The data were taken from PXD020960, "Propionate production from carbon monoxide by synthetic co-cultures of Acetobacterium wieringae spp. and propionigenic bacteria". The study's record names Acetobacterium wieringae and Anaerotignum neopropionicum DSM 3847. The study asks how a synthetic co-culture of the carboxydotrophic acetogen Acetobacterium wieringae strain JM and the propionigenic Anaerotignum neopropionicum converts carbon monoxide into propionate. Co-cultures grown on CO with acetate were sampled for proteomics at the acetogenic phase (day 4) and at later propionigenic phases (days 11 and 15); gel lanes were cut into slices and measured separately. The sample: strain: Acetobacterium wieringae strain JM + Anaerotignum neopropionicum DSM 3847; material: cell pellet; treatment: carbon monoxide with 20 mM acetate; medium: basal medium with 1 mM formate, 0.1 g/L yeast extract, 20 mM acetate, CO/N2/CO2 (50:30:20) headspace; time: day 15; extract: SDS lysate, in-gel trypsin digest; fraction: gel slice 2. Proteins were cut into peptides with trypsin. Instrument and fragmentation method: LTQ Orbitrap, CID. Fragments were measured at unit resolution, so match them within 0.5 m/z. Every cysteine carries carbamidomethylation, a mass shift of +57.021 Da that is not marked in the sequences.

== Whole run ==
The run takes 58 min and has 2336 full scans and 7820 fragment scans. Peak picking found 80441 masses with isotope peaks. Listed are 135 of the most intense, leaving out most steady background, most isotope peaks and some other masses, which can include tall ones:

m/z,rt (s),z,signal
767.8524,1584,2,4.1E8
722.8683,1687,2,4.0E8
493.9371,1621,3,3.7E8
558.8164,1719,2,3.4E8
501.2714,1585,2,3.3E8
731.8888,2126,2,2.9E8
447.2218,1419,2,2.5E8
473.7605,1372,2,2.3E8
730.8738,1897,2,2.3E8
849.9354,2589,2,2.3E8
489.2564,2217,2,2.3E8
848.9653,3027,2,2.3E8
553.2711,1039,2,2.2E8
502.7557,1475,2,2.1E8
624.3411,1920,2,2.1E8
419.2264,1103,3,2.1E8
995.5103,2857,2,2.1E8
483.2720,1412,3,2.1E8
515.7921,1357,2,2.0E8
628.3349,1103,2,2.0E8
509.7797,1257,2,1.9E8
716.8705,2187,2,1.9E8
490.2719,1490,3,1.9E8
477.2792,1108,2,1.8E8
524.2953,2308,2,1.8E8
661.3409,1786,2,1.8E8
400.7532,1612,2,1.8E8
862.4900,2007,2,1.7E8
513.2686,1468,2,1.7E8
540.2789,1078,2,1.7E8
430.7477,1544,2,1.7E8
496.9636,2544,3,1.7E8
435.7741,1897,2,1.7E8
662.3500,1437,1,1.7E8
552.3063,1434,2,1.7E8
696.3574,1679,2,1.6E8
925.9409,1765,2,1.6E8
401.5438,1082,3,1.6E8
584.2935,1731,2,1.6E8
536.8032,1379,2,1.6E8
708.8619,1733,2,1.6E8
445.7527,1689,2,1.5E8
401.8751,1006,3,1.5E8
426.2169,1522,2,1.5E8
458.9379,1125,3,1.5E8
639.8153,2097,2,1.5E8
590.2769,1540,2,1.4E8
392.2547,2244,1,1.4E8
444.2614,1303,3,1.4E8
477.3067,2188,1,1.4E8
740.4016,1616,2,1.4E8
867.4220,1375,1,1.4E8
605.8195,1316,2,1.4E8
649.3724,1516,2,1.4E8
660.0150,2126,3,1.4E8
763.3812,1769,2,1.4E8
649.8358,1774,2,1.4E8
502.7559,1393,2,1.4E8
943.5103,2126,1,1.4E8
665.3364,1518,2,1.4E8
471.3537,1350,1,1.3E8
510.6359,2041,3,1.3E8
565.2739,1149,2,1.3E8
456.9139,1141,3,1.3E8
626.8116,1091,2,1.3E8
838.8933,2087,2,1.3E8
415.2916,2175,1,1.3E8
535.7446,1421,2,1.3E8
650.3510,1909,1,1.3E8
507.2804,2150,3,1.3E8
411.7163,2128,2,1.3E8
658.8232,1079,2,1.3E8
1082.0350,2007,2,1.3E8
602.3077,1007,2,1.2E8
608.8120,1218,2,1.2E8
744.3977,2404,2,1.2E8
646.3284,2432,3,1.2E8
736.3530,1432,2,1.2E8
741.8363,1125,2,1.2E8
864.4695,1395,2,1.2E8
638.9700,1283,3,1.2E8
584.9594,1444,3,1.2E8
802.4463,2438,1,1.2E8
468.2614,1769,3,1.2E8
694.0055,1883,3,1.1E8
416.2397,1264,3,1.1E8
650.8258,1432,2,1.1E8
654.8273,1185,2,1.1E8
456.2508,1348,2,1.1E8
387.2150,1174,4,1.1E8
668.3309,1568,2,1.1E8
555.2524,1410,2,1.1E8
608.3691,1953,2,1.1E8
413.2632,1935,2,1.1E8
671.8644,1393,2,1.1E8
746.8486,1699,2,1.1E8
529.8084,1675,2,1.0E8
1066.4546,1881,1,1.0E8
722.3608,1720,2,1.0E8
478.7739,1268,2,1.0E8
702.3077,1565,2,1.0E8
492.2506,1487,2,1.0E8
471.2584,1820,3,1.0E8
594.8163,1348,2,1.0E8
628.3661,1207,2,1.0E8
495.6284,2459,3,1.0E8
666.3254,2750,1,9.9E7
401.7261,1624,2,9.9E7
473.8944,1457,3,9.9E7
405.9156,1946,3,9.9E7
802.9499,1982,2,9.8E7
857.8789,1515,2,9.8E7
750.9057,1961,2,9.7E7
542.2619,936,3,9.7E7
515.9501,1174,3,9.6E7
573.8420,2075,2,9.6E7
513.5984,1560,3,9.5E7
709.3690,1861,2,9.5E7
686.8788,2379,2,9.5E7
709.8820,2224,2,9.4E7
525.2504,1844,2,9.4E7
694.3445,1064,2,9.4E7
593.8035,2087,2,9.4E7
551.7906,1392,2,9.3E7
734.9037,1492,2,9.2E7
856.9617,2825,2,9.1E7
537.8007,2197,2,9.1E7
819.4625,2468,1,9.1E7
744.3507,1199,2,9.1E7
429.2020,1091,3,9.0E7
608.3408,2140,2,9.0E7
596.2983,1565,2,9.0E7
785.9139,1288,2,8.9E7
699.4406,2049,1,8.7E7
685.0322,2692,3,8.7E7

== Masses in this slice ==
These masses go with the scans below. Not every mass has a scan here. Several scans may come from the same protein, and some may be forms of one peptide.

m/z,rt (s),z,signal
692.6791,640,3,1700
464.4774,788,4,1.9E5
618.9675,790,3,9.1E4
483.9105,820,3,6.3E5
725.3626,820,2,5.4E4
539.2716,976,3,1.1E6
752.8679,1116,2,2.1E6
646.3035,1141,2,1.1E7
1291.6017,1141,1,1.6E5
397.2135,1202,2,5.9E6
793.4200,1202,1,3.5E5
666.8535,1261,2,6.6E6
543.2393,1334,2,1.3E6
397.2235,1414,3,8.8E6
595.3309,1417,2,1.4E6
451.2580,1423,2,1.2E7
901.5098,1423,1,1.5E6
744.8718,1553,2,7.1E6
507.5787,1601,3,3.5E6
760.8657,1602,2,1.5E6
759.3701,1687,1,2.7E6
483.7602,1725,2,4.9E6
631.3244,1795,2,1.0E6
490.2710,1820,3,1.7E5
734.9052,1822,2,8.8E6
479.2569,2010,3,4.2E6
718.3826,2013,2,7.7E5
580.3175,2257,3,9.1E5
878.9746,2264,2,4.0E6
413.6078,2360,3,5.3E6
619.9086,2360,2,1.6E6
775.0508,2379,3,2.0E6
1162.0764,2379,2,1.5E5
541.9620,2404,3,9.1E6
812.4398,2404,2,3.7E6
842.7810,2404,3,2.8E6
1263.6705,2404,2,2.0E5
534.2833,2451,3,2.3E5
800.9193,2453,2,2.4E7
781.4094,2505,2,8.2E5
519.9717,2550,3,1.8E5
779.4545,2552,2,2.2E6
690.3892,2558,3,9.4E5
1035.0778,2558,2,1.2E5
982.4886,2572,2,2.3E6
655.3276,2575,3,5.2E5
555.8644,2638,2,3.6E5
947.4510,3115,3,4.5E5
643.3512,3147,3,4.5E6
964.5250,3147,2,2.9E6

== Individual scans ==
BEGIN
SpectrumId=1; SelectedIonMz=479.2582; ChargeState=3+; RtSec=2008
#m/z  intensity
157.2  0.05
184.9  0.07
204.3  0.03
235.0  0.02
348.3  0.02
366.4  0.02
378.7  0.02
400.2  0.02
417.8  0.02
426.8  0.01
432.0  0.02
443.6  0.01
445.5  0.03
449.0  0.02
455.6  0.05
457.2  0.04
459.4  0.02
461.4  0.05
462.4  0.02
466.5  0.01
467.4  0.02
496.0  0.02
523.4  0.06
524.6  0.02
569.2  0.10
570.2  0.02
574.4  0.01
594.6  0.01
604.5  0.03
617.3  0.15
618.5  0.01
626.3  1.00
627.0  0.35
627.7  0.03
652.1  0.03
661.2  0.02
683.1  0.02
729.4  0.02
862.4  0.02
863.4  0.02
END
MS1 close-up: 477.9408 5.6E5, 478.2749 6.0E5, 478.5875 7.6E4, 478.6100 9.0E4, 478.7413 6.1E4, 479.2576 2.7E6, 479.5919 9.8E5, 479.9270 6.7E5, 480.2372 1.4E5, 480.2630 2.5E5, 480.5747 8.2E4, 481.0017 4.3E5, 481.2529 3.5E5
Marked peaks: y(6) at 652.1, y(8) at 862.4, y(9)++ at 496.0, y(10)++ at 569.2, y(11)++ at 626.3, y(12)+++ at 455.6, b(2) at 184.9, b(8)++ at 457.2, a(2) at 157.2, b(11)++ or y(11)-H2O++ at 617.3
Matches: {"ALNFKPIEGFDGK": "99%"}
Source protein: ATPase (LNN31_05635, A0ABY6HHA0, Acetobacterium wieringae)

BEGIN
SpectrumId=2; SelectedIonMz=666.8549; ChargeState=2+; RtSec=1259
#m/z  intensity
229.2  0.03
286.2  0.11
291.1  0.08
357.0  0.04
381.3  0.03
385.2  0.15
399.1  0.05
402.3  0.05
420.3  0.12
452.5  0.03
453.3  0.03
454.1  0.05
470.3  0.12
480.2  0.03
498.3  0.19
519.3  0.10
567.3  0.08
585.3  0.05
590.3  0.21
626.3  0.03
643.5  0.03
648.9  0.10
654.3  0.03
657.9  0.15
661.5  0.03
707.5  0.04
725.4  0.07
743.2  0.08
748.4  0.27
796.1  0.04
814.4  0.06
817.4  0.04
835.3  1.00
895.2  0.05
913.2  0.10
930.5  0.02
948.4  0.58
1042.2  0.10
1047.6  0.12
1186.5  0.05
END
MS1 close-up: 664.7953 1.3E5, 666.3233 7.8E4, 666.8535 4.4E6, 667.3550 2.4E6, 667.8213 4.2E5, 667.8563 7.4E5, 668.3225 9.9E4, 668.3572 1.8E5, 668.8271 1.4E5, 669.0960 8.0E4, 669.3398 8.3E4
Marked peaks: y(3) at 291.1, y(4) at 420.3, y(5) at 519.3, y(6) at 590.3, y(7) at 661.5, y(8) at 748.4, y(9) at 835.3, y(10) at 948.4, y(11) at 1047.6, b(3) at 286.2, b(4) at 385.2, b(5) at 498.3, b(6) at 585.3, b(8) at 743.2, b(9) at 814.4, b(11) at 1042.2, b(13) at 1186.5, y(4)-H2O at 402.3, y(7)-H2O at 643.5, y(9)-H2O at 817.4, y(10)-H2O at 930.5, b(5)-H2O at 480.2, b(6)-H2O at 567.3, b(7)-H2O at 654.3, b(8)-H2O at 725.4, a(5) at 470.3, parent-H2O++ at 657.9
Matches: {"VGEVISSAAVEGSK": "99%"}
Source protein: Methionine--tRNA ligase (metG, A0A136WIV1, Anaerotignum neopropionicum)

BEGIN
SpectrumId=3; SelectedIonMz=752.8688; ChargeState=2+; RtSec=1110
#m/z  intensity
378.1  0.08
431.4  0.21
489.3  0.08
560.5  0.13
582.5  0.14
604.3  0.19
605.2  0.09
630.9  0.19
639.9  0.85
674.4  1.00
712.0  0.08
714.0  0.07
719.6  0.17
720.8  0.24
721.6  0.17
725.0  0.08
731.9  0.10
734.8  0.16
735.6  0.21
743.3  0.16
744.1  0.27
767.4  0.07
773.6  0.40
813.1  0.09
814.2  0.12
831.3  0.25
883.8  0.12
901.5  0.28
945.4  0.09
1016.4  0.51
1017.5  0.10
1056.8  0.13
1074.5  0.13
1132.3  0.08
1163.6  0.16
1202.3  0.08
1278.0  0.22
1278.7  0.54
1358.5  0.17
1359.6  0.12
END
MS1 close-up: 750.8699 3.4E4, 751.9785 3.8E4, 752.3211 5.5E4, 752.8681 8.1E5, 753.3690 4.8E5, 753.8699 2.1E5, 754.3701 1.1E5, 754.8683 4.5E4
Marked peaks: y(4) at 431.4, y(5) at 560.5, y(6) at 674.4, y(7) at 773.6, y(8) at 901.5, y(9) at 1016.4, y(10) at 1163.6, y(10)++ at 582.5, y(11) at 1278.7, y(11)++ at 639.9, b(4) at 489.3, b(5) at 604.3, b(7) at 831.3, b(8) at 945.4, b(9) at 1074.5, b(12) at 1358.5, y(7)-H2O++ at 378.1, parent-H2O++ at 744.1, b(5) M+1 at 605.2, y(9) M+1 at 1017.5, b(12) M+1 at 1359.6
Matches: {"LIDM[+15.9949]DQVNEQGVK": "99%"}
Source protein: ATP-dependent protease ATPase subunit ClpY (clpY, A0A1F2PDL3, Acetobacterium wieringae)

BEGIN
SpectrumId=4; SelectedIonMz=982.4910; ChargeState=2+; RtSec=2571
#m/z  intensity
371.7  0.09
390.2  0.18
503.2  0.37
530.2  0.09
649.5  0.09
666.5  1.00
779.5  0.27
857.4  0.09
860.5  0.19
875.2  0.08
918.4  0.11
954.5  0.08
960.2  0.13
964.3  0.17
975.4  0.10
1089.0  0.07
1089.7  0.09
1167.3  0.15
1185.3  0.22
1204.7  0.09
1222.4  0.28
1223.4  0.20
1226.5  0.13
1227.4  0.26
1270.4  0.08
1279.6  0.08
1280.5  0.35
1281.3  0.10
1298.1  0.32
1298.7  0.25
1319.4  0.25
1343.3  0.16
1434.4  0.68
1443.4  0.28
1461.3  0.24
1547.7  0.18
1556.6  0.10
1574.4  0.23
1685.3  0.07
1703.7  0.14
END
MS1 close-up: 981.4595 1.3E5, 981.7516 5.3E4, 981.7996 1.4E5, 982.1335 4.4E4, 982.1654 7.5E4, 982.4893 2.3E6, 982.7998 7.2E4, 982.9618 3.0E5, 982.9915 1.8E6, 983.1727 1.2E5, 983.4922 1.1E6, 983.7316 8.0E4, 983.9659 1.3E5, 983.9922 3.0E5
Marked peaks: y(3) at 390.2, y(4) at 503.2, y(5) at 666.5, y(6) at 779.5, y(8) at 975.4, y(9) at 1089.7, y(10) at 1204.7, y(11) at 1319.4, y(12) at 1434.4, y(13) at 1547.7, b(5) at 530.2, b(8) at 875.2, b(11) at 1185.3, b(12) at 1298.7, b(14) at 1574.4, b(15) at 1703.7, b(8)-H2O at 857.4, b(11)-H2O at 1167.3, b(12)-H2O at 1280.5, b(13)-H2O at 1443.4, b(14)-H2O at 1556.6, y(15)++ or y(7)-H2O at 860.5, b(12)-H2O M+1 at 1281.3
Matches: {"MLTAIDDDNPVIYLENK": "99%"}
Source protein: Alpha-ketoacid dehydrogenase subunit beta (FXB42_07615, A0A5D0WNH7, Acetobacterium wieringae)

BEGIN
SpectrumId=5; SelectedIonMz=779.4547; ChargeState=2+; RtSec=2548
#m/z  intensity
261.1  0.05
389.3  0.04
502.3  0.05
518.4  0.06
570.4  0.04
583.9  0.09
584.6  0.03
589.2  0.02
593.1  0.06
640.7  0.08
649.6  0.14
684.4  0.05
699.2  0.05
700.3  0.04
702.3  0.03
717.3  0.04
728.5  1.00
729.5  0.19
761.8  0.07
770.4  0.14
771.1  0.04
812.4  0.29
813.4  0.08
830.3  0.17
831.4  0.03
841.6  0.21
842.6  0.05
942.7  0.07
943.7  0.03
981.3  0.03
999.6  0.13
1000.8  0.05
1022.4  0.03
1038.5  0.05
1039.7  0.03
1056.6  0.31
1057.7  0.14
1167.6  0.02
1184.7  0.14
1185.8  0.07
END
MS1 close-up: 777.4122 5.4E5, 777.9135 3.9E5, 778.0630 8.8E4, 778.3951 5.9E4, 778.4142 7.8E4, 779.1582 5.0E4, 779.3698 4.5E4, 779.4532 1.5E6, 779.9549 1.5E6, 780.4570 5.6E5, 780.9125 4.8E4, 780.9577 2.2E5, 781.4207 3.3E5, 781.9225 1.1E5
Marked peaks: y(3) at 389.3, y(4) at 518.4, y(6) at 728.5, y(7) at 841.6, y(8) at 942.7, y(9) at 999.6, y(10) at 1056.6, y(11) at 1184.7, y(11)++ at 593.1, y(12)++ at 649.6, b(2) at 261.1, b(4) at 502.3, b(7) at 717.3, b(8) at 830.3, y(10)-H2O at 1038.5, y(11)-NH3 at 1167.6, y(11)-H2O++ at 583.9, y(12)-H2O++ at 640.7, b(8)-H2O at 812.4, parent-H2O++ at 770.4, y(6) M+1 at 729.5, b(8)-H2O M+1 at 813.4, b(8) M+1 at 831.4, y(7) M+1 at 842.6, y(8) M+1 at 943.7, y(9) M+1 at 1000.8, y(10) M+1 at 1057.7, y(11) M+1 at 1185.8
Matches: {"FLIQGGTIPIETLR": "99%"}
Source protein: V-type sodium ATPase subunit C (ntpC, A0A136WD11, Anaerotignum neopropionicum)

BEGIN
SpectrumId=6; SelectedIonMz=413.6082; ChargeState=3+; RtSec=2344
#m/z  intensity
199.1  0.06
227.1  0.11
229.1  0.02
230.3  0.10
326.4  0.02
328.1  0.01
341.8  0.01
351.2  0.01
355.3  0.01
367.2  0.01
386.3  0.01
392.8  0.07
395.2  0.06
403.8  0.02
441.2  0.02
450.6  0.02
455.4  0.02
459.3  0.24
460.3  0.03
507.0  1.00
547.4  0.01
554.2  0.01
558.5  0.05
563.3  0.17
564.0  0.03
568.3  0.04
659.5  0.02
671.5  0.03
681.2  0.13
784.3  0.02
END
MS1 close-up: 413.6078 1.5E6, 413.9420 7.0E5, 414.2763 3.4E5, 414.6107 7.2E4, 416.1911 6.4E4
Marked peaks: y(4) at 459.3, y(4)++ at 230.3, y(5) at 558.5, y(6) at 671.5, y(7)++ at 392.8, y(9)++ at 507.0, y(10)++ at 563.3, b(2) at 227.1, b(4) at 455.4, b(5) at 568.3, b(6) at 681.2, a(2) at 199.1, y(4) M+1 at 460.3
Matches: {"IILDILVPSKK": "99%"}
Source protein: ATP-dependent protease ATPase subunit ClpY (clpY, A0A1F2PDL3, Acetobacterium wieringae)

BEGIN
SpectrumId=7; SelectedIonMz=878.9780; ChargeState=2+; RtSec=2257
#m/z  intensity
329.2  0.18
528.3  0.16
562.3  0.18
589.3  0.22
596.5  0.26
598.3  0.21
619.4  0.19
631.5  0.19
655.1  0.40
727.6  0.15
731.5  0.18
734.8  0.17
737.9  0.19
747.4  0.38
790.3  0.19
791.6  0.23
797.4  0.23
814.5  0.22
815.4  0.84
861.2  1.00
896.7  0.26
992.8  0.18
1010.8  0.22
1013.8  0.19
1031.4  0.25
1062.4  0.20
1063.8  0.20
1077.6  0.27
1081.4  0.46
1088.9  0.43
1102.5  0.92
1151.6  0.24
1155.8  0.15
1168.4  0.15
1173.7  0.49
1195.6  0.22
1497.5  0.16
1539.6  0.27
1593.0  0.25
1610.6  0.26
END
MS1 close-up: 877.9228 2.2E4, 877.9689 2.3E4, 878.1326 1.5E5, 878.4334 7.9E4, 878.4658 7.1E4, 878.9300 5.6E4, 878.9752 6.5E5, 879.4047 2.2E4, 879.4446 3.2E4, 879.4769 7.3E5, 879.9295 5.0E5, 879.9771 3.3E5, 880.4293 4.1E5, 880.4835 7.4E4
Marked peaks: y(5) at 589.3, y(7) at 747.4, y(10) at 1031.4, y(11) at 1102.5, y(12) at 1173.7, b(6) at 655.1, b(11) at 1081.4, b(12) at 1168.4, b(15) at 1539.6, b(16) at 1610.6, y(3)-H2O at 329.2, b(12)-NH3 at 1151.6
Matches: {"IEEVLAANGIASLEEAK": "90%"}
Source protein: GGGtGRT protein (ACWI_02130, A0A1F2PNP9, Acetobacterium wieringae)

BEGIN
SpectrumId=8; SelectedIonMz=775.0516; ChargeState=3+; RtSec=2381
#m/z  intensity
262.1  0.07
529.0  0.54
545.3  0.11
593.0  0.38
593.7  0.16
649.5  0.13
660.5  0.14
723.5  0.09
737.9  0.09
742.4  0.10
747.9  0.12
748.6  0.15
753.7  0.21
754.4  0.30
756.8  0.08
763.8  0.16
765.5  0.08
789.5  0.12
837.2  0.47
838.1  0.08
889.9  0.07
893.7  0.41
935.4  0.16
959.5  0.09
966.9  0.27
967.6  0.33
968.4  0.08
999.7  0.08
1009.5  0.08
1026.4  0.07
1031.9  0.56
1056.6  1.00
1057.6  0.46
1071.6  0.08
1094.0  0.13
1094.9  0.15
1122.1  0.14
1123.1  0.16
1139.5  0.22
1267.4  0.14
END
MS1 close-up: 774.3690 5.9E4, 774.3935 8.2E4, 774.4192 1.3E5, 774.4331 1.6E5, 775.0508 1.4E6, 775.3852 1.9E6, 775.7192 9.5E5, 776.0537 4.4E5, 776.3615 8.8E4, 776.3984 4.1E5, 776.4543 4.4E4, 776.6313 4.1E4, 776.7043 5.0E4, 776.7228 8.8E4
Marked peaks: y(5) at 545.3, y(6) at 660.5, y(7) at 789.5, y(9) at 959.5, y(10) at 1056.6, y(10)++ at 529.0, y(11)++ at 593.0, y(12)++ at 649.5, y(15)++ at 837.2, y(16)++ at 893.7, y(17)++ at 966.9, b(6) at 765.5, b(8) at 1026.4, b(9) at 1139.5, b(10) at 1267.4, b(15)++ at 889.9, b(8)-NH3 at 1009.5, y(18)++ or b(18)++ at 1031.9, y(10) M+1 at 1057.6
Matches: {"M[+15.9949]NEM[+15.9949]INNFLKPGLEDLAVSR": "99%"}
Source protein: Methionine--tRNA ligase (metG, A0A136WIV1, Anaerotignum neopropionicum)

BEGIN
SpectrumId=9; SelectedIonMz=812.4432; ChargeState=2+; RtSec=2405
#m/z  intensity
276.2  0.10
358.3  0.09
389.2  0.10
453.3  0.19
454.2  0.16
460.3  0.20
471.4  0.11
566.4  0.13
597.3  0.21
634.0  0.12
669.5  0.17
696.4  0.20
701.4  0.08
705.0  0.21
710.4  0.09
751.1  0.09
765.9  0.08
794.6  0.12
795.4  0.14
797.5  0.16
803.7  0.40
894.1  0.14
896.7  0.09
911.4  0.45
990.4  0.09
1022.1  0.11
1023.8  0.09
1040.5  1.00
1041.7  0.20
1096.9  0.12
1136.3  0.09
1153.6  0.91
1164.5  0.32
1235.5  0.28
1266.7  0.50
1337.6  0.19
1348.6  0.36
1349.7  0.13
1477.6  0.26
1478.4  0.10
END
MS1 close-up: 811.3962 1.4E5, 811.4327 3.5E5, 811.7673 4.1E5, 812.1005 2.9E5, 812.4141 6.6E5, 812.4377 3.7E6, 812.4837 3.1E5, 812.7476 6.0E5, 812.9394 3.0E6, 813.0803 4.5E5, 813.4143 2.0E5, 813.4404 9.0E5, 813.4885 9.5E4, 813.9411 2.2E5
Marked peaks: y(2) at 276.2, y(3) at 389.2, y(4) at 460.3, y(5) at 597.3, y(6) at 710.4, y(7) at 797.5, y(8) at 911.4, y(9) at 1040.5, y(10) at 1153.6, y(11) at 1266.7, y(11)++ at 634.0, y(12) at 1337.6, y(12)++ at 669.5, y(13)++ at 705.0, b(4) at 358.3, b(5) at 471.4, b(11) at 1164.5, b(12) at 1235.5, b(13) at 1348.6, b(14) at 1477.6, b(5)-H2O at 453.3, b(6)-H2O at 566.4, b(7)-NH3 at 696.4, parent-H2O++ at 803.7, y(9) M+1 at 1041.7, b(13) M+1 at 1349.7, b(14) M+1 at 1478.4
Matches: {"NTAALIENSLHAIEK": "99%"}
Source protein: Methyl-accepting chemotaxis protein PctB (pctB, A0A136WFJ3, Anaerotignum neopropionicum)

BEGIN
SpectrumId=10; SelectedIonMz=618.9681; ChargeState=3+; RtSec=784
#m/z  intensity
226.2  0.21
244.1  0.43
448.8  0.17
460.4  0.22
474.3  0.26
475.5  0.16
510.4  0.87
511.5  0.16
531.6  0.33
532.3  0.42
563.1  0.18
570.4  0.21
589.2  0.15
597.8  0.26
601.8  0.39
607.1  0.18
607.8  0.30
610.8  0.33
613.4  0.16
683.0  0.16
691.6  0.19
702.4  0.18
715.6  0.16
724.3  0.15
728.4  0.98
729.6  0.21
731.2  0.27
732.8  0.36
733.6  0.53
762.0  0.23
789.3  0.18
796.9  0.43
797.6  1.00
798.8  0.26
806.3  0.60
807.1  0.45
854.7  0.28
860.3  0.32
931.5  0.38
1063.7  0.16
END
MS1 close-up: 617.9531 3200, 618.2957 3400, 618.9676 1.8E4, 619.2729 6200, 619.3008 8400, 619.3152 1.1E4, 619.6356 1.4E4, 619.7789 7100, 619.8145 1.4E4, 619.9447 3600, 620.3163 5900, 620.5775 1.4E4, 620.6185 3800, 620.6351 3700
Marked peaks: y(2) at 244.1, y(4) at 474.3, y(6) at 731.2, y(7) at 860.3, y(8) at 931.5, y(12)++ at 732.8, y(13)++ at 796.9, y(13)+++ at 531.6, b(9)++ at 563.1, b(11)++ at 691.6, b(13)++ at 806.3, y(2)-H2O at 226.2, b(14)+++ or y(14)+++ at 570.4, y(14)++ or b(14)++ at 854.7
Matches: {"FDKNKYQAEQETEPK": "99%"}
Source protein: Translation initiation factor IF-2 (infB, A0ABY6HJ70, Acetobacterium wieringae)

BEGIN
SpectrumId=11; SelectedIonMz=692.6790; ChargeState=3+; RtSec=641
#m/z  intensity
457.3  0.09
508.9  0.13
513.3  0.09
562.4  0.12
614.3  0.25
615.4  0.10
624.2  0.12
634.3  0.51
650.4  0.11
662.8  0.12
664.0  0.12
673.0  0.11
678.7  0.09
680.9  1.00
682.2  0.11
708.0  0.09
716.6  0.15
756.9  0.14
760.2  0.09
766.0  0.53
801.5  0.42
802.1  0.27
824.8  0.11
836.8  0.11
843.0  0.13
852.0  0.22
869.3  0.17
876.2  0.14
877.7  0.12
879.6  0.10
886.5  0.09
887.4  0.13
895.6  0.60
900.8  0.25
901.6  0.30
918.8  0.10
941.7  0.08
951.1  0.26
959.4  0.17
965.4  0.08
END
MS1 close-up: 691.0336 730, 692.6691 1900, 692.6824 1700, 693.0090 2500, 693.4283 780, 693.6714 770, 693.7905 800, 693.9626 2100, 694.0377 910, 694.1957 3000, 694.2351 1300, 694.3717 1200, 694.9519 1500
Marked peaks: y(8)++ at 508.9, y(11)++ at 680.9, y(13)++ at 766.0, y(14)++ at 801.5, y(15)++ at 852.0, y(16)++ at 895.6, b(17)++ at 900.8, b(18)++ at 965.4, b(5)-H2O at 457.3, y(12)++ or b(8) at 716.6, b(10) or y(17)++ at 959.4
Matches: {"ASQSTAVAN[+0.9840]QTKEEPKEEK": "55%", "ASQSTAVANQ[+0.9840]TKEEPKEEK": "15%", "other": "30%"}
The doubt is over which residue is modified.
Source protein: Methionine--tRNA ligase (metG, A0A136WIV1, Anaerotignum neopropionicum), if the peptide is right

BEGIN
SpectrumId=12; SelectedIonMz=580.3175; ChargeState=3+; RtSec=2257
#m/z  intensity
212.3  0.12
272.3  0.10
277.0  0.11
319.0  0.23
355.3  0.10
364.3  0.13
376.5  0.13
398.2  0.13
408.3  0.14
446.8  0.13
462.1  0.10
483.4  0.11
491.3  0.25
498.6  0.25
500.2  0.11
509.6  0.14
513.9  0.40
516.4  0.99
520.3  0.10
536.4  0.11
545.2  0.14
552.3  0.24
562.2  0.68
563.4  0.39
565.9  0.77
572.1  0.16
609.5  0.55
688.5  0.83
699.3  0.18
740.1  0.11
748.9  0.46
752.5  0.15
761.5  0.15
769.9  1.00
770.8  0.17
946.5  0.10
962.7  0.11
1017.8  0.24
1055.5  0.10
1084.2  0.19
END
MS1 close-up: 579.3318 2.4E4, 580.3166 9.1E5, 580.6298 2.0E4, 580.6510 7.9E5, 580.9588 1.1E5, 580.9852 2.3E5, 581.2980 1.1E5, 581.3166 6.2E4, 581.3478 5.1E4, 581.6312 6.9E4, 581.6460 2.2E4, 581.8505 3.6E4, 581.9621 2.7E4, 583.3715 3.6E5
Marked peaks: y(5) at 609.5, y(8)++ at 462.1, y(12)++ at 688.5, y(13)++ at 769.9, y(13)+++ at 513.9, b(3) at 364.3, b(8) at 946.5, b(9) at 1017.8, b(9)++ at 509.6, b(10)++ at 565.9
Matches: {"SLYPLDKEAIFESVK": "90%"}
Source protein: Alpha-ketoacid dehydrogenase subunit beta (FXB42_07615, A0A5D0WNH7, Acetobacterium wieringae)

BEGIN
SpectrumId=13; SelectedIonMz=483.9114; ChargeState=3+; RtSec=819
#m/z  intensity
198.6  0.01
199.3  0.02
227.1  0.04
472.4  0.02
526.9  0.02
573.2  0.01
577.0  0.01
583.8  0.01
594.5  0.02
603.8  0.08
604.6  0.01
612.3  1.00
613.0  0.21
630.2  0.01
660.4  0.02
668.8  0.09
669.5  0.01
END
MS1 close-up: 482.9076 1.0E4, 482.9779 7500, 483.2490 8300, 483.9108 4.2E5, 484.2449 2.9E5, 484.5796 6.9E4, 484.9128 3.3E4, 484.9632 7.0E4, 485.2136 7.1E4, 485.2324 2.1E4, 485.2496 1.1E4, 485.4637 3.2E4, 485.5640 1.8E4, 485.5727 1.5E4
Marked peaks: y(10)++ at 526.9, y(12)++ at 612.3, y(13)++ at 668.8, b(2) at 227.1, a(2) at 199.3
Matches: {"IIGNGNNHGPDVSR": "99%"}
Source protein: ATP-dependent protease ATPase subunit ClpY (clpY, A0A1F2PDL3, Acetobacterium wieringae)

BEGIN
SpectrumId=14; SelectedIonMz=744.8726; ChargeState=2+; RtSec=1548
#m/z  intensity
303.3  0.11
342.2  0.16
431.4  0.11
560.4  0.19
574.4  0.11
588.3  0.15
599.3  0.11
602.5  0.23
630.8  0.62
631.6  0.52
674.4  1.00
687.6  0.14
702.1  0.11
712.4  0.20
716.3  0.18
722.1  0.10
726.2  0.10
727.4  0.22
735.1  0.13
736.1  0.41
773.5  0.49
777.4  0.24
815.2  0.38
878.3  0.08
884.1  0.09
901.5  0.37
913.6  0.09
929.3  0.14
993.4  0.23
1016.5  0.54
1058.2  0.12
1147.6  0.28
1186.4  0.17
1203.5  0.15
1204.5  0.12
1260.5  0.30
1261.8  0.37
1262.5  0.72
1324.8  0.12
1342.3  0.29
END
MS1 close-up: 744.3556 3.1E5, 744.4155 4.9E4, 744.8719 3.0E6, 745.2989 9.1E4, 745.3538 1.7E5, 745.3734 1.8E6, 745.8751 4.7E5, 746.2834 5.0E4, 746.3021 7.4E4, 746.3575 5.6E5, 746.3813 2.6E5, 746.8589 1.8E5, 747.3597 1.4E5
Against scan 3, the neutral mass is about 15.99 Da lighter. Recurring here: scan 3's y(4), y(6), y(7), y(8) and y(9). Moved by the same mass, divided by the ion's charge: that scan's b(5) to 588.3, b(8) to 929.3, y(10) to 1147.6, y(10)++ to 574.4, y(11) to 1262.5.
Marked peaks: y(3) at 303.3, y(4) at 431.4, y(6) at 674.4, y(7) at 773.5, y(8) at 901.5, y(9) at 1016.5, y(10) at 1147.6, y(10)++ at 574.4, y(11) at 1262.5, b(3) at 342.2, b(5) at 588.3, b(6) at 716.3, b(8) at 929.3, b(10) at 1186.4, y(5) or a(5) at 560.4, parent-H2O++ at 736.1
Matches: {"LIDMDQVNEQGVK": "99%"}
Source protein: ATP-dependent protease ATPase subunit ClpY (clpY, A0A1F2PDL3, Acetobacterium wieringae)

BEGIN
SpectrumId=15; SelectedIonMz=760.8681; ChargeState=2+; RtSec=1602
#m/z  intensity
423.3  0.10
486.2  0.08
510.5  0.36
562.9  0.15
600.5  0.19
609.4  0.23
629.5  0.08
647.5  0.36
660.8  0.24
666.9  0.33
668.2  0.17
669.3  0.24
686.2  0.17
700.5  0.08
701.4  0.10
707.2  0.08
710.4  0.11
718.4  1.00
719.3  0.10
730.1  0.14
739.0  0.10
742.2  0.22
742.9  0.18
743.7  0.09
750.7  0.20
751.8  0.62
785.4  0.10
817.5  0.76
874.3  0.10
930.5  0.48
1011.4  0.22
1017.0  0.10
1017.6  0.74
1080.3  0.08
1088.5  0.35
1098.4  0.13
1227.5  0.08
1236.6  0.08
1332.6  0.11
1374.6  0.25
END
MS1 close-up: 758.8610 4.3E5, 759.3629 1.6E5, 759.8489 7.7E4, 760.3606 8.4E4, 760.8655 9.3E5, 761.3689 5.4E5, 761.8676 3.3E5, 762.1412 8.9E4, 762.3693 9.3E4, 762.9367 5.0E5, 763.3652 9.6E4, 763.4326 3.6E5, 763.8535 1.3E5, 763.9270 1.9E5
Marked peaks: y(3) at 423.3, y(4) at 510.5, y(5) at 647.5, y(6) at 718.4, y(7) at 817.5, y(8) at 930.5, y(9) at 1017.6, y(10) at 1088.5, y(11)++ at 609.4, y(12) at 1332.6, y(12)++ at 666.9, y(13)++ at 710.4, b(9) at 874.3, b(10) at 1011.4, b(11) at 1098.4, b(13) at 1374.6, y(5)-H2O at 629.5, y(6)-H2O at 700.5, y(11)-H2O++ at 600.5, b(5)-H2O at 486.2, b(7)-H2O at 686.2, b(8)-H2O at 785.4, b(11)-H2O at 1080.3, b(12)-H2O at 1227.5, y(6)-NH3 or y(13)-H2O++ at 701.4, parent-H2O++ at 751.8, y(6) M+1 at 719.3
Matches: {"TSDEASLVAHSFEK": "99%"}
Source protein: Methyl-accepting chemotaxis protein PctB (pctB, A0A136WFJ3, Anaerotignum neopropionicum)

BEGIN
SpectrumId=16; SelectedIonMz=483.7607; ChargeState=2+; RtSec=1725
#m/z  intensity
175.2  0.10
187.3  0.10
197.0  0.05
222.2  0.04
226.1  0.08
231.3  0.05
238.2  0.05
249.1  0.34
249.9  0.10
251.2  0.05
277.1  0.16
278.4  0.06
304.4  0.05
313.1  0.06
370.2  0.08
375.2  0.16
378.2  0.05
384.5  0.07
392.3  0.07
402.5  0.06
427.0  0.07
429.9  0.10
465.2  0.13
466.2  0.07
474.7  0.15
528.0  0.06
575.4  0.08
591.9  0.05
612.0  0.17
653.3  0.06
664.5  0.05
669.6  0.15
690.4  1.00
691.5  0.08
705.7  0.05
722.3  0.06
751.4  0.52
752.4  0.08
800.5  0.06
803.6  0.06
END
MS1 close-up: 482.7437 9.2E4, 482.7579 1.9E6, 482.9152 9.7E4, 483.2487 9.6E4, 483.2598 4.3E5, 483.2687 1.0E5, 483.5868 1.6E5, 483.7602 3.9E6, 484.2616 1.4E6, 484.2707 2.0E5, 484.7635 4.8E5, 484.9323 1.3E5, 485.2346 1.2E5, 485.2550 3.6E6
Marked peaks: y(3) at 375.2, y(5) at 575.4, y(6) at 690.4, y(7) at 803.6, y(7)++ at 402.5, b(2) at 277.1, b(3) at 392.3, a(2) at 249.1, parent-H2O++ at 474.7, y(6) M+1 at 691.5
Matches: {"YIDSILDK": "98%"}
Source protein: V-type sodium ATPase subunit C (ntpC, A0A136WD11, Anaerotignum neopropionicum)

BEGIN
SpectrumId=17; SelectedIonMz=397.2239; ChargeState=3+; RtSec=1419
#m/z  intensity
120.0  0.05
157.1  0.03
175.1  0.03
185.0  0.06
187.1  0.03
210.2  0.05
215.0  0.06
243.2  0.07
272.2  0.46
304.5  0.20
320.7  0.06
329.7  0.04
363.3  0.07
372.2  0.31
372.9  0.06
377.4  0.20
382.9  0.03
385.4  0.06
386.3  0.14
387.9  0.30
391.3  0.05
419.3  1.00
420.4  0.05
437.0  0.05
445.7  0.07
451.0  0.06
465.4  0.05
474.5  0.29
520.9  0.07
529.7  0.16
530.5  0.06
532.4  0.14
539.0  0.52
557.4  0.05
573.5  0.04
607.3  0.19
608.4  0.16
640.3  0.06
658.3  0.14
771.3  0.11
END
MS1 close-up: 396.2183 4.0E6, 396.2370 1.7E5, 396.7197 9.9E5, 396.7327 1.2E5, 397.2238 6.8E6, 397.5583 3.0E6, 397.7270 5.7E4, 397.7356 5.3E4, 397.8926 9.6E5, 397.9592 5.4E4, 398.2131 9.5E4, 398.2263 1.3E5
Marked peaks: y(1) at 175.1, y(2) at 272.2, y(3) at 419.3, y(3)++ at 210.2, y(4) at 532.4, y(8)++ at 474.5, y(9)++ at 539.0, b(2) at 243.2, b(5) at 557.4, b(6) at 658.3, b(6)++ at 329.7, b(7) at 771.3, b(7)++ at 386.3, y(1)-H2O at 157.1, b(6)-H2O at 640.3, b(7)-H2O++ at 377.4, immonium F at 120.0, y(3) M+1 at 420.4
Matches: {"IEKGETLFPR": "99%"}
Source protein: Methionine--tRNA ligase (metG, A0A136WIV1, Anaerotignum neopropionicum)

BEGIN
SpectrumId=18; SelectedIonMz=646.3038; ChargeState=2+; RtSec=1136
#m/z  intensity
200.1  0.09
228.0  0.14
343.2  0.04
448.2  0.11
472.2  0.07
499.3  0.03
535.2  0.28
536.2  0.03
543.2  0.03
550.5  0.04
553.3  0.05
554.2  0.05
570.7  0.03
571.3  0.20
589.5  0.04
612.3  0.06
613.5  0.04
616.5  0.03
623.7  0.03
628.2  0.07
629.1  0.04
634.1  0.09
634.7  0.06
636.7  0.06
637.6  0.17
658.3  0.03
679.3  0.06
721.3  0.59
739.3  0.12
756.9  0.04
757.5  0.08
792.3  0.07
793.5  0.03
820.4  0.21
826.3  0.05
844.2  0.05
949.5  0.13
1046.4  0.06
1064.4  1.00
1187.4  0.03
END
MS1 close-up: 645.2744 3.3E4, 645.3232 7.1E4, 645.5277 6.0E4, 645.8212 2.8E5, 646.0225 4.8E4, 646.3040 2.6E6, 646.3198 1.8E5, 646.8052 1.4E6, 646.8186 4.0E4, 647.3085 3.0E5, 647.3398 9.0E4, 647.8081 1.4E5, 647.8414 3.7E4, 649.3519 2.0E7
Marked peaks: y(4) at 448.2, y(5) at 535.2, y(6) at 634.1, y(7) at 721.3, y(8) at 820.4, y(9) at 949.5, y(10) at 1064.4, y(11)++ at 589.5, b(2) at 228.0, b(3) at 343.2, b(4) at 472.2, b(5) at 571.3, b(6) at 658.3, b(7) at 757.5, b(5)-H2O at 553.3, b(5)-NH3 at 554.2, b(7)-H2O at 739.3, b(8)-H2O at 826.3, a(5) at 543.2, a(2) or y(2)-H2O at 200.1, parent-H2O++ at 637.6, y(5) M+1 at 536.2
Matches: {"NIDEVSVSDDAK": "99%"}
Source protein: Methyl-accepting chemotaxis protein PctB (pctB, A0A136WFJ3, Anaerotignum neopropionicum)

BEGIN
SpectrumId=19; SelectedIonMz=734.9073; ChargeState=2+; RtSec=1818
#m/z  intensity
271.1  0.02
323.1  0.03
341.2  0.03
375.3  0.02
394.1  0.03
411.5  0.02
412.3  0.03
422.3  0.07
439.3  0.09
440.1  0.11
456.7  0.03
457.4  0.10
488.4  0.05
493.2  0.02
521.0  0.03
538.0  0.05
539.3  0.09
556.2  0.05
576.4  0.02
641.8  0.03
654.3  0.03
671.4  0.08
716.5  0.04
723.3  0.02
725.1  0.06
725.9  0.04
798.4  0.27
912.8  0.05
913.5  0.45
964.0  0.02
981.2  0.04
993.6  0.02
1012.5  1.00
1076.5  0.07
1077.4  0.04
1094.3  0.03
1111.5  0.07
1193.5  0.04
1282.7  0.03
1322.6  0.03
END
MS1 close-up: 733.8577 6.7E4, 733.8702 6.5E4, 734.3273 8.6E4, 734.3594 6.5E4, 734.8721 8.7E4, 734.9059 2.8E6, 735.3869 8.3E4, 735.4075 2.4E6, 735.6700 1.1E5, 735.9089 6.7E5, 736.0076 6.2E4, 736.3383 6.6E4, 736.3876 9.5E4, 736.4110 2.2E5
Marked peaks: y(3) at 375.3, y(4) at 488.4, y(7) at 798.4, y(8) at 913.5, y(9) at 1012.5, y(10) at 1111.5, y(12) at 1282.7, y(12)++ at 641.8, b(6) at 556.2, b(7) at 671.4, b(12) at 1193.5, b(13) at 1322.6, b(4)-NH3 at 341.2, b(5)-H2O at 439.3, b(5)-NH3 at 440.1, b(6)-NH3 at 539.3, b(7)-NH3 at 654.3, b(11)-H2O at 1076.5, b(5) or y(8)++ at 457.4
Matches: {"SVGNVVDPNVLVEK": "99%"}
Source protein: Methionine--tRNA ligase (metG, A0A136WIV1, Anaerotignum neopropionicum)

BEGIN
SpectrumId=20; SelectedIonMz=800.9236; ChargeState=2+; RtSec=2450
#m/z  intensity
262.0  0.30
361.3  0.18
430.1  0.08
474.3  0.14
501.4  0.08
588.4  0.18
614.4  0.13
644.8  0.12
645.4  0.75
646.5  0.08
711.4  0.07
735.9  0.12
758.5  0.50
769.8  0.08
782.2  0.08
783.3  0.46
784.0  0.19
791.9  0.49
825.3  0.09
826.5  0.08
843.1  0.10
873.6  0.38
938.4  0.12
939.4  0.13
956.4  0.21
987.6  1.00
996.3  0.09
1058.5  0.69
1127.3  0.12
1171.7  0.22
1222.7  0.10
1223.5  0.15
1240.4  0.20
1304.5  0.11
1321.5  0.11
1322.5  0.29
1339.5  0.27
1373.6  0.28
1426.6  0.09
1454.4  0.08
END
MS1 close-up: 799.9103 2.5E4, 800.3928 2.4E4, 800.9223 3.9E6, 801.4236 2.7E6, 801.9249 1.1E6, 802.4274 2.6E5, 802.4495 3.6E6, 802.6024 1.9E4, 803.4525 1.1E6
Marked peaks: y(2) at 262.0, y(3) at 361.3, y(4) at 474.3, y(5) at 588.4, y(6) at 645.4, y(7) at 758.5, y(8) at 873.6, y(9) at 987.6, y(10) at 1058.5, y(11) at 1171.7, y(13) at 1373.6, b(4) at 430.1, b(6) at 614.4, b(9) at 956.4, b(11) at 1127.3, b(12) at 1240.4, b(13) at 1339.5, b(14) at 1426.6, b(7)-NH3 at 711.4, b(8)-H2O at 825.3, b(9)-H2O at 938.4, b(9)-NH3 at 939.4, b(10)-NH3 at 996.3, b(12)-H2O at 1222.7, b(12)-NH3 at 1223.5, b(13)-NH3 at 1322.5, parent-H2O++ at 791.9, y(6) M+1 at 646.5
Matches: {"INSDLANDLGNLVSR": "99%"}
Source protein: Methionine--tRNA ligase (metG, A0A136WIV1, Anaerotignum neopropionicum)

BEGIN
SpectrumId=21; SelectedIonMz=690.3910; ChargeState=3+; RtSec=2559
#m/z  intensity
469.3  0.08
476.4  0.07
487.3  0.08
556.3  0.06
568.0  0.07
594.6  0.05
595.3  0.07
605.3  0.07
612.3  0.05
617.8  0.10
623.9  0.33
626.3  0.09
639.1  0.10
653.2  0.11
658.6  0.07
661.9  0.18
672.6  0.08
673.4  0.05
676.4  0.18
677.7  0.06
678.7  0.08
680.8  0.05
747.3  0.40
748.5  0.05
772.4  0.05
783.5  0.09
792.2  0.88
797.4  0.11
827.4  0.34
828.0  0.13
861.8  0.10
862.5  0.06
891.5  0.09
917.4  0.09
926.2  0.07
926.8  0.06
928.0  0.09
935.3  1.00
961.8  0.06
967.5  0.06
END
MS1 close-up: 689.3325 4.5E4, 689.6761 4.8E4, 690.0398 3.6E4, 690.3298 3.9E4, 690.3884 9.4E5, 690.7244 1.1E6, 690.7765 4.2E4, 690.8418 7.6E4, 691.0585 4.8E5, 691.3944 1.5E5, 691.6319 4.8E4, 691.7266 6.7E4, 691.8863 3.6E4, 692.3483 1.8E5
Marked peaks: y(4) at 476.4, y(6) at 676.4, y(7) at 747.3, y(9) at 917.4, b(7) at 783.5, b(9) at 967.5, b(12)++ at 605.3, b(13)++ at 661.9, b(16)++ at 797.4, b(13)-H2O++ or y(19)+++ at 653.2, y(7) M+1 at 748.5
Matches: {"IAKIEEVLAANGIASLEEAK": "99%"}
Source protein: GGGtGRT protein (ACWI_02130, A0A1F2PNP9, Acetobacterium wieringae)

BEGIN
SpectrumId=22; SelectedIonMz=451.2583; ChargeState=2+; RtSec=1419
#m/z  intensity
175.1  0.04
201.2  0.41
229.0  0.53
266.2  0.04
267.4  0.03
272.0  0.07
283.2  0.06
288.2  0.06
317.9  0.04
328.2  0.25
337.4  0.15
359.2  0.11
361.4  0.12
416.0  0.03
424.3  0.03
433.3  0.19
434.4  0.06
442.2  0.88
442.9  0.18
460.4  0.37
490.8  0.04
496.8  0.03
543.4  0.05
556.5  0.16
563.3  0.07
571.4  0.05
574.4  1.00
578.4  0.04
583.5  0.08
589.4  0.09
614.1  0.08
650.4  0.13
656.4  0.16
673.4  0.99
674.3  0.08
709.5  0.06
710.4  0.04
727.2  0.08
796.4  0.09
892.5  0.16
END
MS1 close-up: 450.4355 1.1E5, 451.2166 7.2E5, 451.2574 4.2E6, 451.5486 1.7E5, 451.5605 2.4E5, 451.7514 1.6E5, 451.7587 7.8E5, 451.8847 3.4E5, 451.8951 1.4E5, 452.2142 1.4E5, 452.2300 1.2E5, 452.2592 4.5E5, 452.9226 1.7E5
Marked peaks: y(1) at 175.1, y(2) at 288.2, y(3) at 359.2, y(4) at 460.4, y(5) at 574.4, y(6) at 673.4, y(6)++ at 337.4, b(2) at 229.0, b(3) at 328.2, b(5) at 543.4, b(6) at 614.1, b(7) at 727.2, y(6)-NH3 at 656.4, b(4)-H2O at 424.3, b(7)-H2O at 709.5, a(2) at 201.2, y(6) M+1 at 674.3
Matches: {"DLVNTAIR": "99%"}
Source protein: ATP-dependent protease ATPase subunit ClpY (clpY, A0A1F2PDL3, Acetobacterium wieringae)

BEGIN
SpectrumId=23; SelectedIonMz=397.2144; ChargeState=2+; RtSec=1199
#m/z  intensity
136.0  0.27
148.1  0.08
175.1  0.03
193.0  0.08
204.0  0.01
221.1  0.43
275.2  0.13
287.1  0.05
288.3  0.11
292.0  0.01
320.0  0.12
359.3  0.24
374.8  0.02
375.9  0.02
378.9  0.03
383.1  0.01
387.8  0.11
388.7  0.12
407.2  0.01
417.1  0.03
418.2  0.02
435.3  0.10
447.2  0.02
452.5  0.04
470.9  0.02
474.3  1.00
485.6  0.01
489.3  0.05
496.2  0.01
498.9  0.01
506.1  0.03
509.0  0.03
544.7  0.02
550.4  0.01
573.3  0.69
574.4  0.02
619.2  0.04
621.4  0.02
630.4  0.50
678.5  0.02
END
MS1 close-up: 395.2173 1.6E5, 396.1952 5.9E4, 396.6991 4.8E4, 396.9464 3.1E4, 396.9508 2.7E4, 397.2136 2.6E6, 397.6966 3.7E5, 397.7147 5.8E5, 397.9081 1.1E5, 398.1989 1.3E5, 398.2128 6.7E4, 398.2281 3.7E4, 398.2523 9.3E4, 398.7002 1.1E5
Marked peaks: y(1) at 175.1, y(2) at 288.3, y(3) at 359.3, y(4) at 474.3, y(5) at 573.3, y(6) at 630.4, b(2) at 221.1, b(4) at 435.3, b(5) at 506.1, b(6) at 619.2, b(4)-H2O at 417.1, a(2) at 193.0, y(5) M+1 at 574.4
Matches: {"YGVDAIR": "90%", "YGVDALR": "10%"}
Mass alone cannot separate the I and L versions.
Source protein: Methionine--tRNA ligase (metG, A0A136WIV1, Anaerotignum neopropionicum)

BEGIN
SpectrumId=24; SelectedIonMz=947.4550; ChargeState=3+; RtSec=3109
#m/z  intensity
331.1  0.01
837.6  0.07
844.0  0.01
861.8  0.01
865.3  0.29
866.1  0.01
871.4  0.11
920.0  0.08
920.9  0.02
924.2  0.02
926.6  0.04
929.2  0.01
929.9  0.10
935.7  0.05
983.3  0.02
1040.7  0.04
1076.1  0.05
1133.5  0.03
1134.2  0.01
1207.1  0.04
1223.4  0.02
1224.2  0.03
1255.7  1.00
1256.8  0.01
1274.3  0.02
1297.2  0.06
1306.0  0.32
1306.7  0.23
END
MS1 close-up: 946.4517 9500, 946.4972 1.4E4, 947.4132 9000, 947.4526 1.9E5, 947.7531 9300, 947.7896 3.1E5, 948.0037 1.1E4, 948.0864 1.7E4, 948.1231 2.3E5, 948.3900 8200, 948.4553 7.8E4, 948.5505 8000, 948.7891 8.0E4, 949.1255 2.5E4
Marked peaks: y(17)++ at 926.6, y(19)++ at 1040.7, y(20)++ at 1076.1, y(21)++ at 1133.5, y(22)++ at 1207.1, y(23)++ at 1255.7, y(23)+++ at 837.6, y(24)++ at 1306.0, y(24)+++ at 871.4, b(3) at 331.1, y(24)-H2O++ at 1297.2, y(24)-H2O+++ at 865.3
Matches: {"TQTPFDADLEEM[+15.9949]ALGTAQKVEAAMEK": "50%", "TQTPFDADLEEMALGTAQKVEAAM[+15.9949]EK": "40%"}
The doubt is over which residue is modified.
Source protein: Methionine--tRNA ligase (metG, A0A136WIV1, Anaerotignum neopropionicum)

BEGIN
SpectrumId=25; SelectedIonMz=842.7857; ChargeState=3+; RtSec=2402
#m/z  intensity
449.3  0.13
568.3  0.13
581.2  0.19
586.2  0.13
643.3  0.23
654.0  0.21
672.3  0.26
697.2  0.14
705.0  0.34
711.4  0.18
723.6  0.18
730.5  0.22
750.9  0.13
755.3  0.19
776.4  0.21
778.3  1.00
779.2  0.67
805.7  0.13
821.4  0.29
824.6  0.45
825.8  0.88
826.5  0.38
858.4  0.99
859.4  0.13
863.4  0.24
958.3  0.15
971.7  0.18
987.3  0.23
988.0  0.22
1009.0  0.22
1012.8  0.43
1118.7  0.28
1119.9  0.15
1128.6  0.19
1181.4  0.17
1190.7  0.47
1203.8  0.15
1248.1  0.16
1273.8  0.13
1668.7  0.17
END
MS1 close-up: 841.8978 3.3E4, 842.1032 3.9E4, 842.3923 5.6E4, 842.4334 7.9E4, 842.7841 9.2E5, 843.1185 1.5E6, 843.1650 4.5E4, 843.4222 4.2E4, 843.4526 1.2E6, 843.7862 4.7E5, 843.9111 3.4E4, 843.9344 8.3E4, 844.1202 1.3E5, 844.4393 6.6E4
Marked peaks: y(8) at 858.4, y(9) at 971.7, y(10) at 1118.7, b(13)++ at 705.0, b(14)++ at 778.3, b(15) at 1668.7, b(22)++ at 1190.7, b(8)-H2O at 821.4, y(8) M+1 at 859.4, y(10) M+1 at 1119.9
Matches: {"TGLAPVYHIQQAEFLPESDAVLK": "90%"}
Source protein: Peptidase C1A papain C-terminal domain-containing protein (FXB42_02615, A0A5D0WXY4, Acetobacterium wieringae)

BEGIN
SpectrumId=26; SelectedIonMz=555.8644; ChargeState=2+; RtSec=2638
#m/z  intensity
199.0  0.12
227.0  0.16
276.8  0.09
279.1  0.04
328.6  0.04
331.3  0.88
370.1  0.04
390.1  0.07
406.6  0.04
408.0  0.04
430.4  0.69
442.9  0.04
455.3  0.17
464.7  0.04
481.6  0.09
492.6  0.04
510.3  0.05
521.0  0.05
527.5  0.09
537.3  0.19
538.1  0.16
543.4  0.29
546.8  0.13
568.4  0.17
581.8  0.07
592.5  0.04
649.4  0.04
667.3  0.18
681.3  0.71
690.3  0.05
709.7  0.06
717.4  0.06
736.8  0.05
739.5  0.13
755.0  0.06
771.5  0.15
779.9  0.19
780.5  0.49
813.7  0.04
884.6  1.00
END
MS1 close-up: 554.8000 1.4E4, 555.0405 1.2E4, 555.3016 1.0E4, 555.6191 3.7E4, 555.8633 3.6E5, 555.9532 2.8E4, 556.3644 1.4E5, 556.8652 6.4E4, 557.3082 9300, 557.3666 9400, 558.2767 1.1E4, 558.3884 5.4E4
Against scan 6, this peptide measures about 128.09 Da lighter. Recurring here: scan 6's b(2), b(4), b(5) and b(6). Moved by the same mass, divided by the ion's charge: scan 6's y(4) to 331.3 (y(3) here), y(5) to 430.4 (y(4) here), y(6) to 543.4 (y(5) here), y(7)++ to 328.6 (y(6)++ here), y(9)++ to 442.9 (y(8)++ here).
Marked peaks: y(3) at 331.3, y(4) at 430.4, y(5) at 543.4, y(6)++ at 328.6, y(7) at 771.5, y(8) at 884.6, y(8)++ at 442.9, b(2) at 227.0, b(4) at 455.3, b(5) at 568.4, b(6) at 681.3, b(7) at 780.5, a(2) at 199.0, parent-H2O++ at 546.8
Matches: {"IILDILVPSK": "99%"}
Source protein: ATP-dependent protease ATPase subunit ClpY (clpY, A0A1F2PDL3, Acetobacterium wieringae)

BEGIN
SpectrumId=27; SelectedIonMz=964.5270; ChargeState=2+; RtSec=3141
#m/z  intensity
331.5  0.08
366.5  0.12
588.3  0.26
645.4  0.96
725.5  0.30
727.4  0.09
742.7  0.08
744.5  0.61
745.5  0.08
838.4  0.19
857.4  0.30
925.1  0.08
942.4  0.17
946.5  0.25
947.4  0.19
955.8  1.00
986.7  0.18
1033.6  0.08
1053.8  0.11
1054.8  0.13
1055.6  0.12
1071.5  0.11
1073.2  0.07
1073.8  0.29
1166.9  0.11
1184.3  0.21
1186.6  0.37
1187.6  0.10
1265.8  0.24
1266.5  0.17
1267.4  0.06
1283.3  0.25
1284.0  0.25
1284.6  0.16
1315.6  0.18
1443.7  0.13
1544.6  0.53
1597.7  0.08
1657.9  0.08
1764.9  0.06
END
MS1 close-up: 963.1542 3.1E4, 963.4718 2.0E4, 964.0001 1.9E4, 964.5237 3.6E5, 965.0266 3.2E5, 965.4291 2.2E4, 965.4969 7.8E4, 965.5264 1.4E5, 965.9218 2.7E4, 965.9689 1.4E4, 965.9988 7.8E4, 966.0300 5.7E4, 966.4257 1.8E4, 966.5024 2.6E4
Marked peaks: y(6) at 588.3, y(7) at 645.4, y(8) at 744.5, y(9) at 857.4, y(10) at 986.7, y(11) at 1073.8, y(12) at 1186.6, y(13) at 1315.6, y(14) at 1443.7, y(15) at 1544.6, y(16) at 1657.9, b(9) at 942.4, b(10) at 1071.5, b(11) at 1184.3, b(16) at 1597.7, y(8)-NH3 at 727.4, b(7)-NH3 at 725.5, b(8)-NH3 at 838.4, b(12)-H2O at 1265.8, b(18)-NH3 at 1764.9, parent-H2O++ at 955.8, y(8) M+1 at 745.5, y(12) M+1 at 1187.6
Matches: {"QAAITQEISEIVGGAEALK": "99%"}
Source protein: ATP synthase gamma chain (atpG, A0A1F2PFK0, Acetobacterium wieringae)

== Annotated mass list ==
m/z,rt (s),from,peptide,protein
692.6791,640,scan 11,ASQSTAVAN[+0.9840]QTKEEPKEEK (uncertain),"metG, if the peptide is right"
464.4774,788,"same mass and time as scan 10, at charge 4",FDKNKYQAEQETEPK,infB
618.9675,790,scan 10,FDKNKYQAEQETEPK,infB
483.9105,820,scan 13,IIGNGNNHGPDVSR,clpY
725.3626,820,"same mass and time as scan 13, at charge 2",IIGNGNNHGPDVSR,clpY
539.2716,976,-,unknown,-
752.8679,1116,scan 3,LIDM[+15.9949]DQVNEQGVK,clpY
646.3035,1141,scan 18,NIDEVSVSDDAK,pctB
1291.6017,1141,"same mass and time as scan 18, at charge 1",NIDEVSVSDDAK,pctB
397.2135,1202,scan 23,YGVDAIR,metG
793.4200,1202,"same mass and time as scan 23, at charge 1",YGVDAIR,metG
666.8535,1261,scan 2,VGEVISSAAVEGSK,metG
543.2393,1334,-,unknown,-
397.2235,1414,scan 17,IEKGETLFPR,metG
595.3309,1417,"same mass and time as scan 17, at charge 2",IEKGETLFPR,metG
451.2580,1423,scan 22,DLVNTAIR,clpY
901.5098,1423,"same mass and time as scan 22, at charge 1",DLVNTAIR,clpY
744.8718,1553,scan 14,LIDMDQVNEQGVK,clpY
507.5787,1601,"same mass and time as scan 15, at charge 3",TSDEASLVAHSFEK,pctB
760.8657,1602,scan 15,TSDEASLVAHSFEK,pctB
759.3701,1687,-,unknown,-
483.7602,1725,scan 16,YIDSILDK,ntpC
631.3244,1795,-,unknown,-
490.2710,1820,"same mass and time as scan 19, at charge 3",SVGNVVDPNVLVEK,metG
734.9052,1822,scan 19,SVGNVVDPNVLVEK,metG
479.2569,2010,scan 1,ALNFKPIEGFDGK,ATPase (A0ABY6HHA0)
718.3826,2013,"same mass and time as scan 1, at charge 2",ALNFKPIEGFDGK,ATPase (A0ABY6HHA0)
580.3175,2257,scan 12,SLYPLDKEAIFESVK,Alpha-ketoacid dehydrogenase subunit beta (A0A5D0WNH7)
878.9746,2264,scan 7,IEEVLAANGIASLEEAK,GGGtGRT protein (A0A1F2PNP9)
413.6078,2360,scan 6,IILDILVPSKK,clpY
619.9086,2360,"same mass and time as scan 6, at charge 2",IILDILVPSKK,clpY
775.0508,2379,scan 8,M[+15.9949]NEM[+15.9949]INNFLKPGLEDLAVSR,metG
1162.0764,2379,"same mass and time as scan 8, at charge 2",M[+15.9949]NEM[+15.9949]INNFLKPGLEDLAVSR,metG
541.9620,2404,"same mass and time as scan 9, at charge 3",NTAALIENSLHAIEK,pctB
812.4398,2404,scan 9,NTAALIENSLHAIEK,pctB
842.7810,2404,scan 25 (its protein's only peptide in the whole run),TGLAPVYHIQQAEFLPESDAVLK,Peptidase C1A papain C-terminal domain-containing protein (A0A5D0WXY4) (rests on one peptide)
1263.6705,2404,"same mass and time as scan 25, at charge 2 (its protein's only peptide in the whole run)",TGLAPVYHIQQAEFLPESDAVLK,Peptidase C1A papain C-terminal domain-containing protein (A0A5D0WXY4) (rests on one peptide)
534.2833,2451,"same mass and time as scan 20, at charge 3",INSDLANDLGNLVSR,metG
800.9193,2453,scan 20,INSDLANDLGNLVSR,metG
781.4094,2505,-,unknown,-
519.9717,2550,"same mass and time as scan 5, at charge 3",FLIQGGTIPIETLR,ntpC
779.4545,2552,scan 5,FLIQGGTIPIETLR,ntpC
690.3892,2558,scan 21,IAKIEEVLAANGIASLEEAK,GGGtGRT protein (A0A1F2PNP9)
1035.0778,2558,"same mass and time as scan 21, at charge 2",IAKIEEVLAANGIASLEEAK,GGGtGRT protein (A0A1F2PNP9)
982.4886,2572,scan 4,MLTAIDDDNPVIYLENK,Alpha-ketoacid dehydrogenase subunit beta (A0A5D0WNH7)
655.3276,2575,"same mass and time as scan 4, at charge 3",MLTAIDDDNPVIYLENK,Alpha-ketoacid dehydrogenase subunit beta (A0A5D0WNH7)
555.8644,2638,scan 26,IILDILVPSK,clpY
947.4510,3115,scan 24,TQTPFDADLEEM[+15.9949]ALGTAQKVEAAMEK (site uncertain),metG
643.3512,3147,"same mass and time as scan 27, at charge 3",QAAITQEISEIVGGAEALK,atpG
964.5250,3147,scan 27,QAAITQEISEIVGGAEALK,atpG

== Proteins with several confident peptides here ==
- Scans 2, 8, 17, 19, 20, 23 and 24: 7 peptides of Methionine--tRNA ligase (metG, A0A136WIV1, Anaerotignum neopropionicum). These scans cover residues 188-207, 302-322, 346-360, 378-403, 499-508 and 570-583 of its 664 residues. Scan 11 may belong here too.
- Scans 3, 6, 13, 14, 22 and 26: 5 peptides of ATP-dependent protease ATPase subunit ClpY (clpY, A0A1F2PDL3, Acetobacterium wieringae). These scans cover residues 102-109, 130-140, 258-270 and 286-299 of its 468 residues.
- Scans 4 and 12: 2 peptides of Alpha-ketoacid dehydrogenase subunit beta (FXB42_07615, A0A5D0WNH7, Acetobacterium wieringae). These scans cover residues 158-174 and 237-251 of its 323 residues.
- Scans 5 and 16: 2 peptides of V-type sodium ATPase subunit C (ntpC, A0A136WD11, Anaerotignum neopropionicum). These scans cover residues 112-125 and 159-166 of its 325 residues.
- Scans 7 and 21: 2 peptides of GGGtGRT protein (ACWI_02130, A0A1F2PNP9, Acetobacterium wieringae). These scans cover residues 11-30 of its 332 residues.
- Scans 9, 15 and 18: 3 peptides of Methyl-accepting chemotaxis protein PctB (pctB, A0A136WFJ3, Anaerotignum neopropionicum). These scans cover residues 236-247, 350-363 and 569-583 of its 717 residues.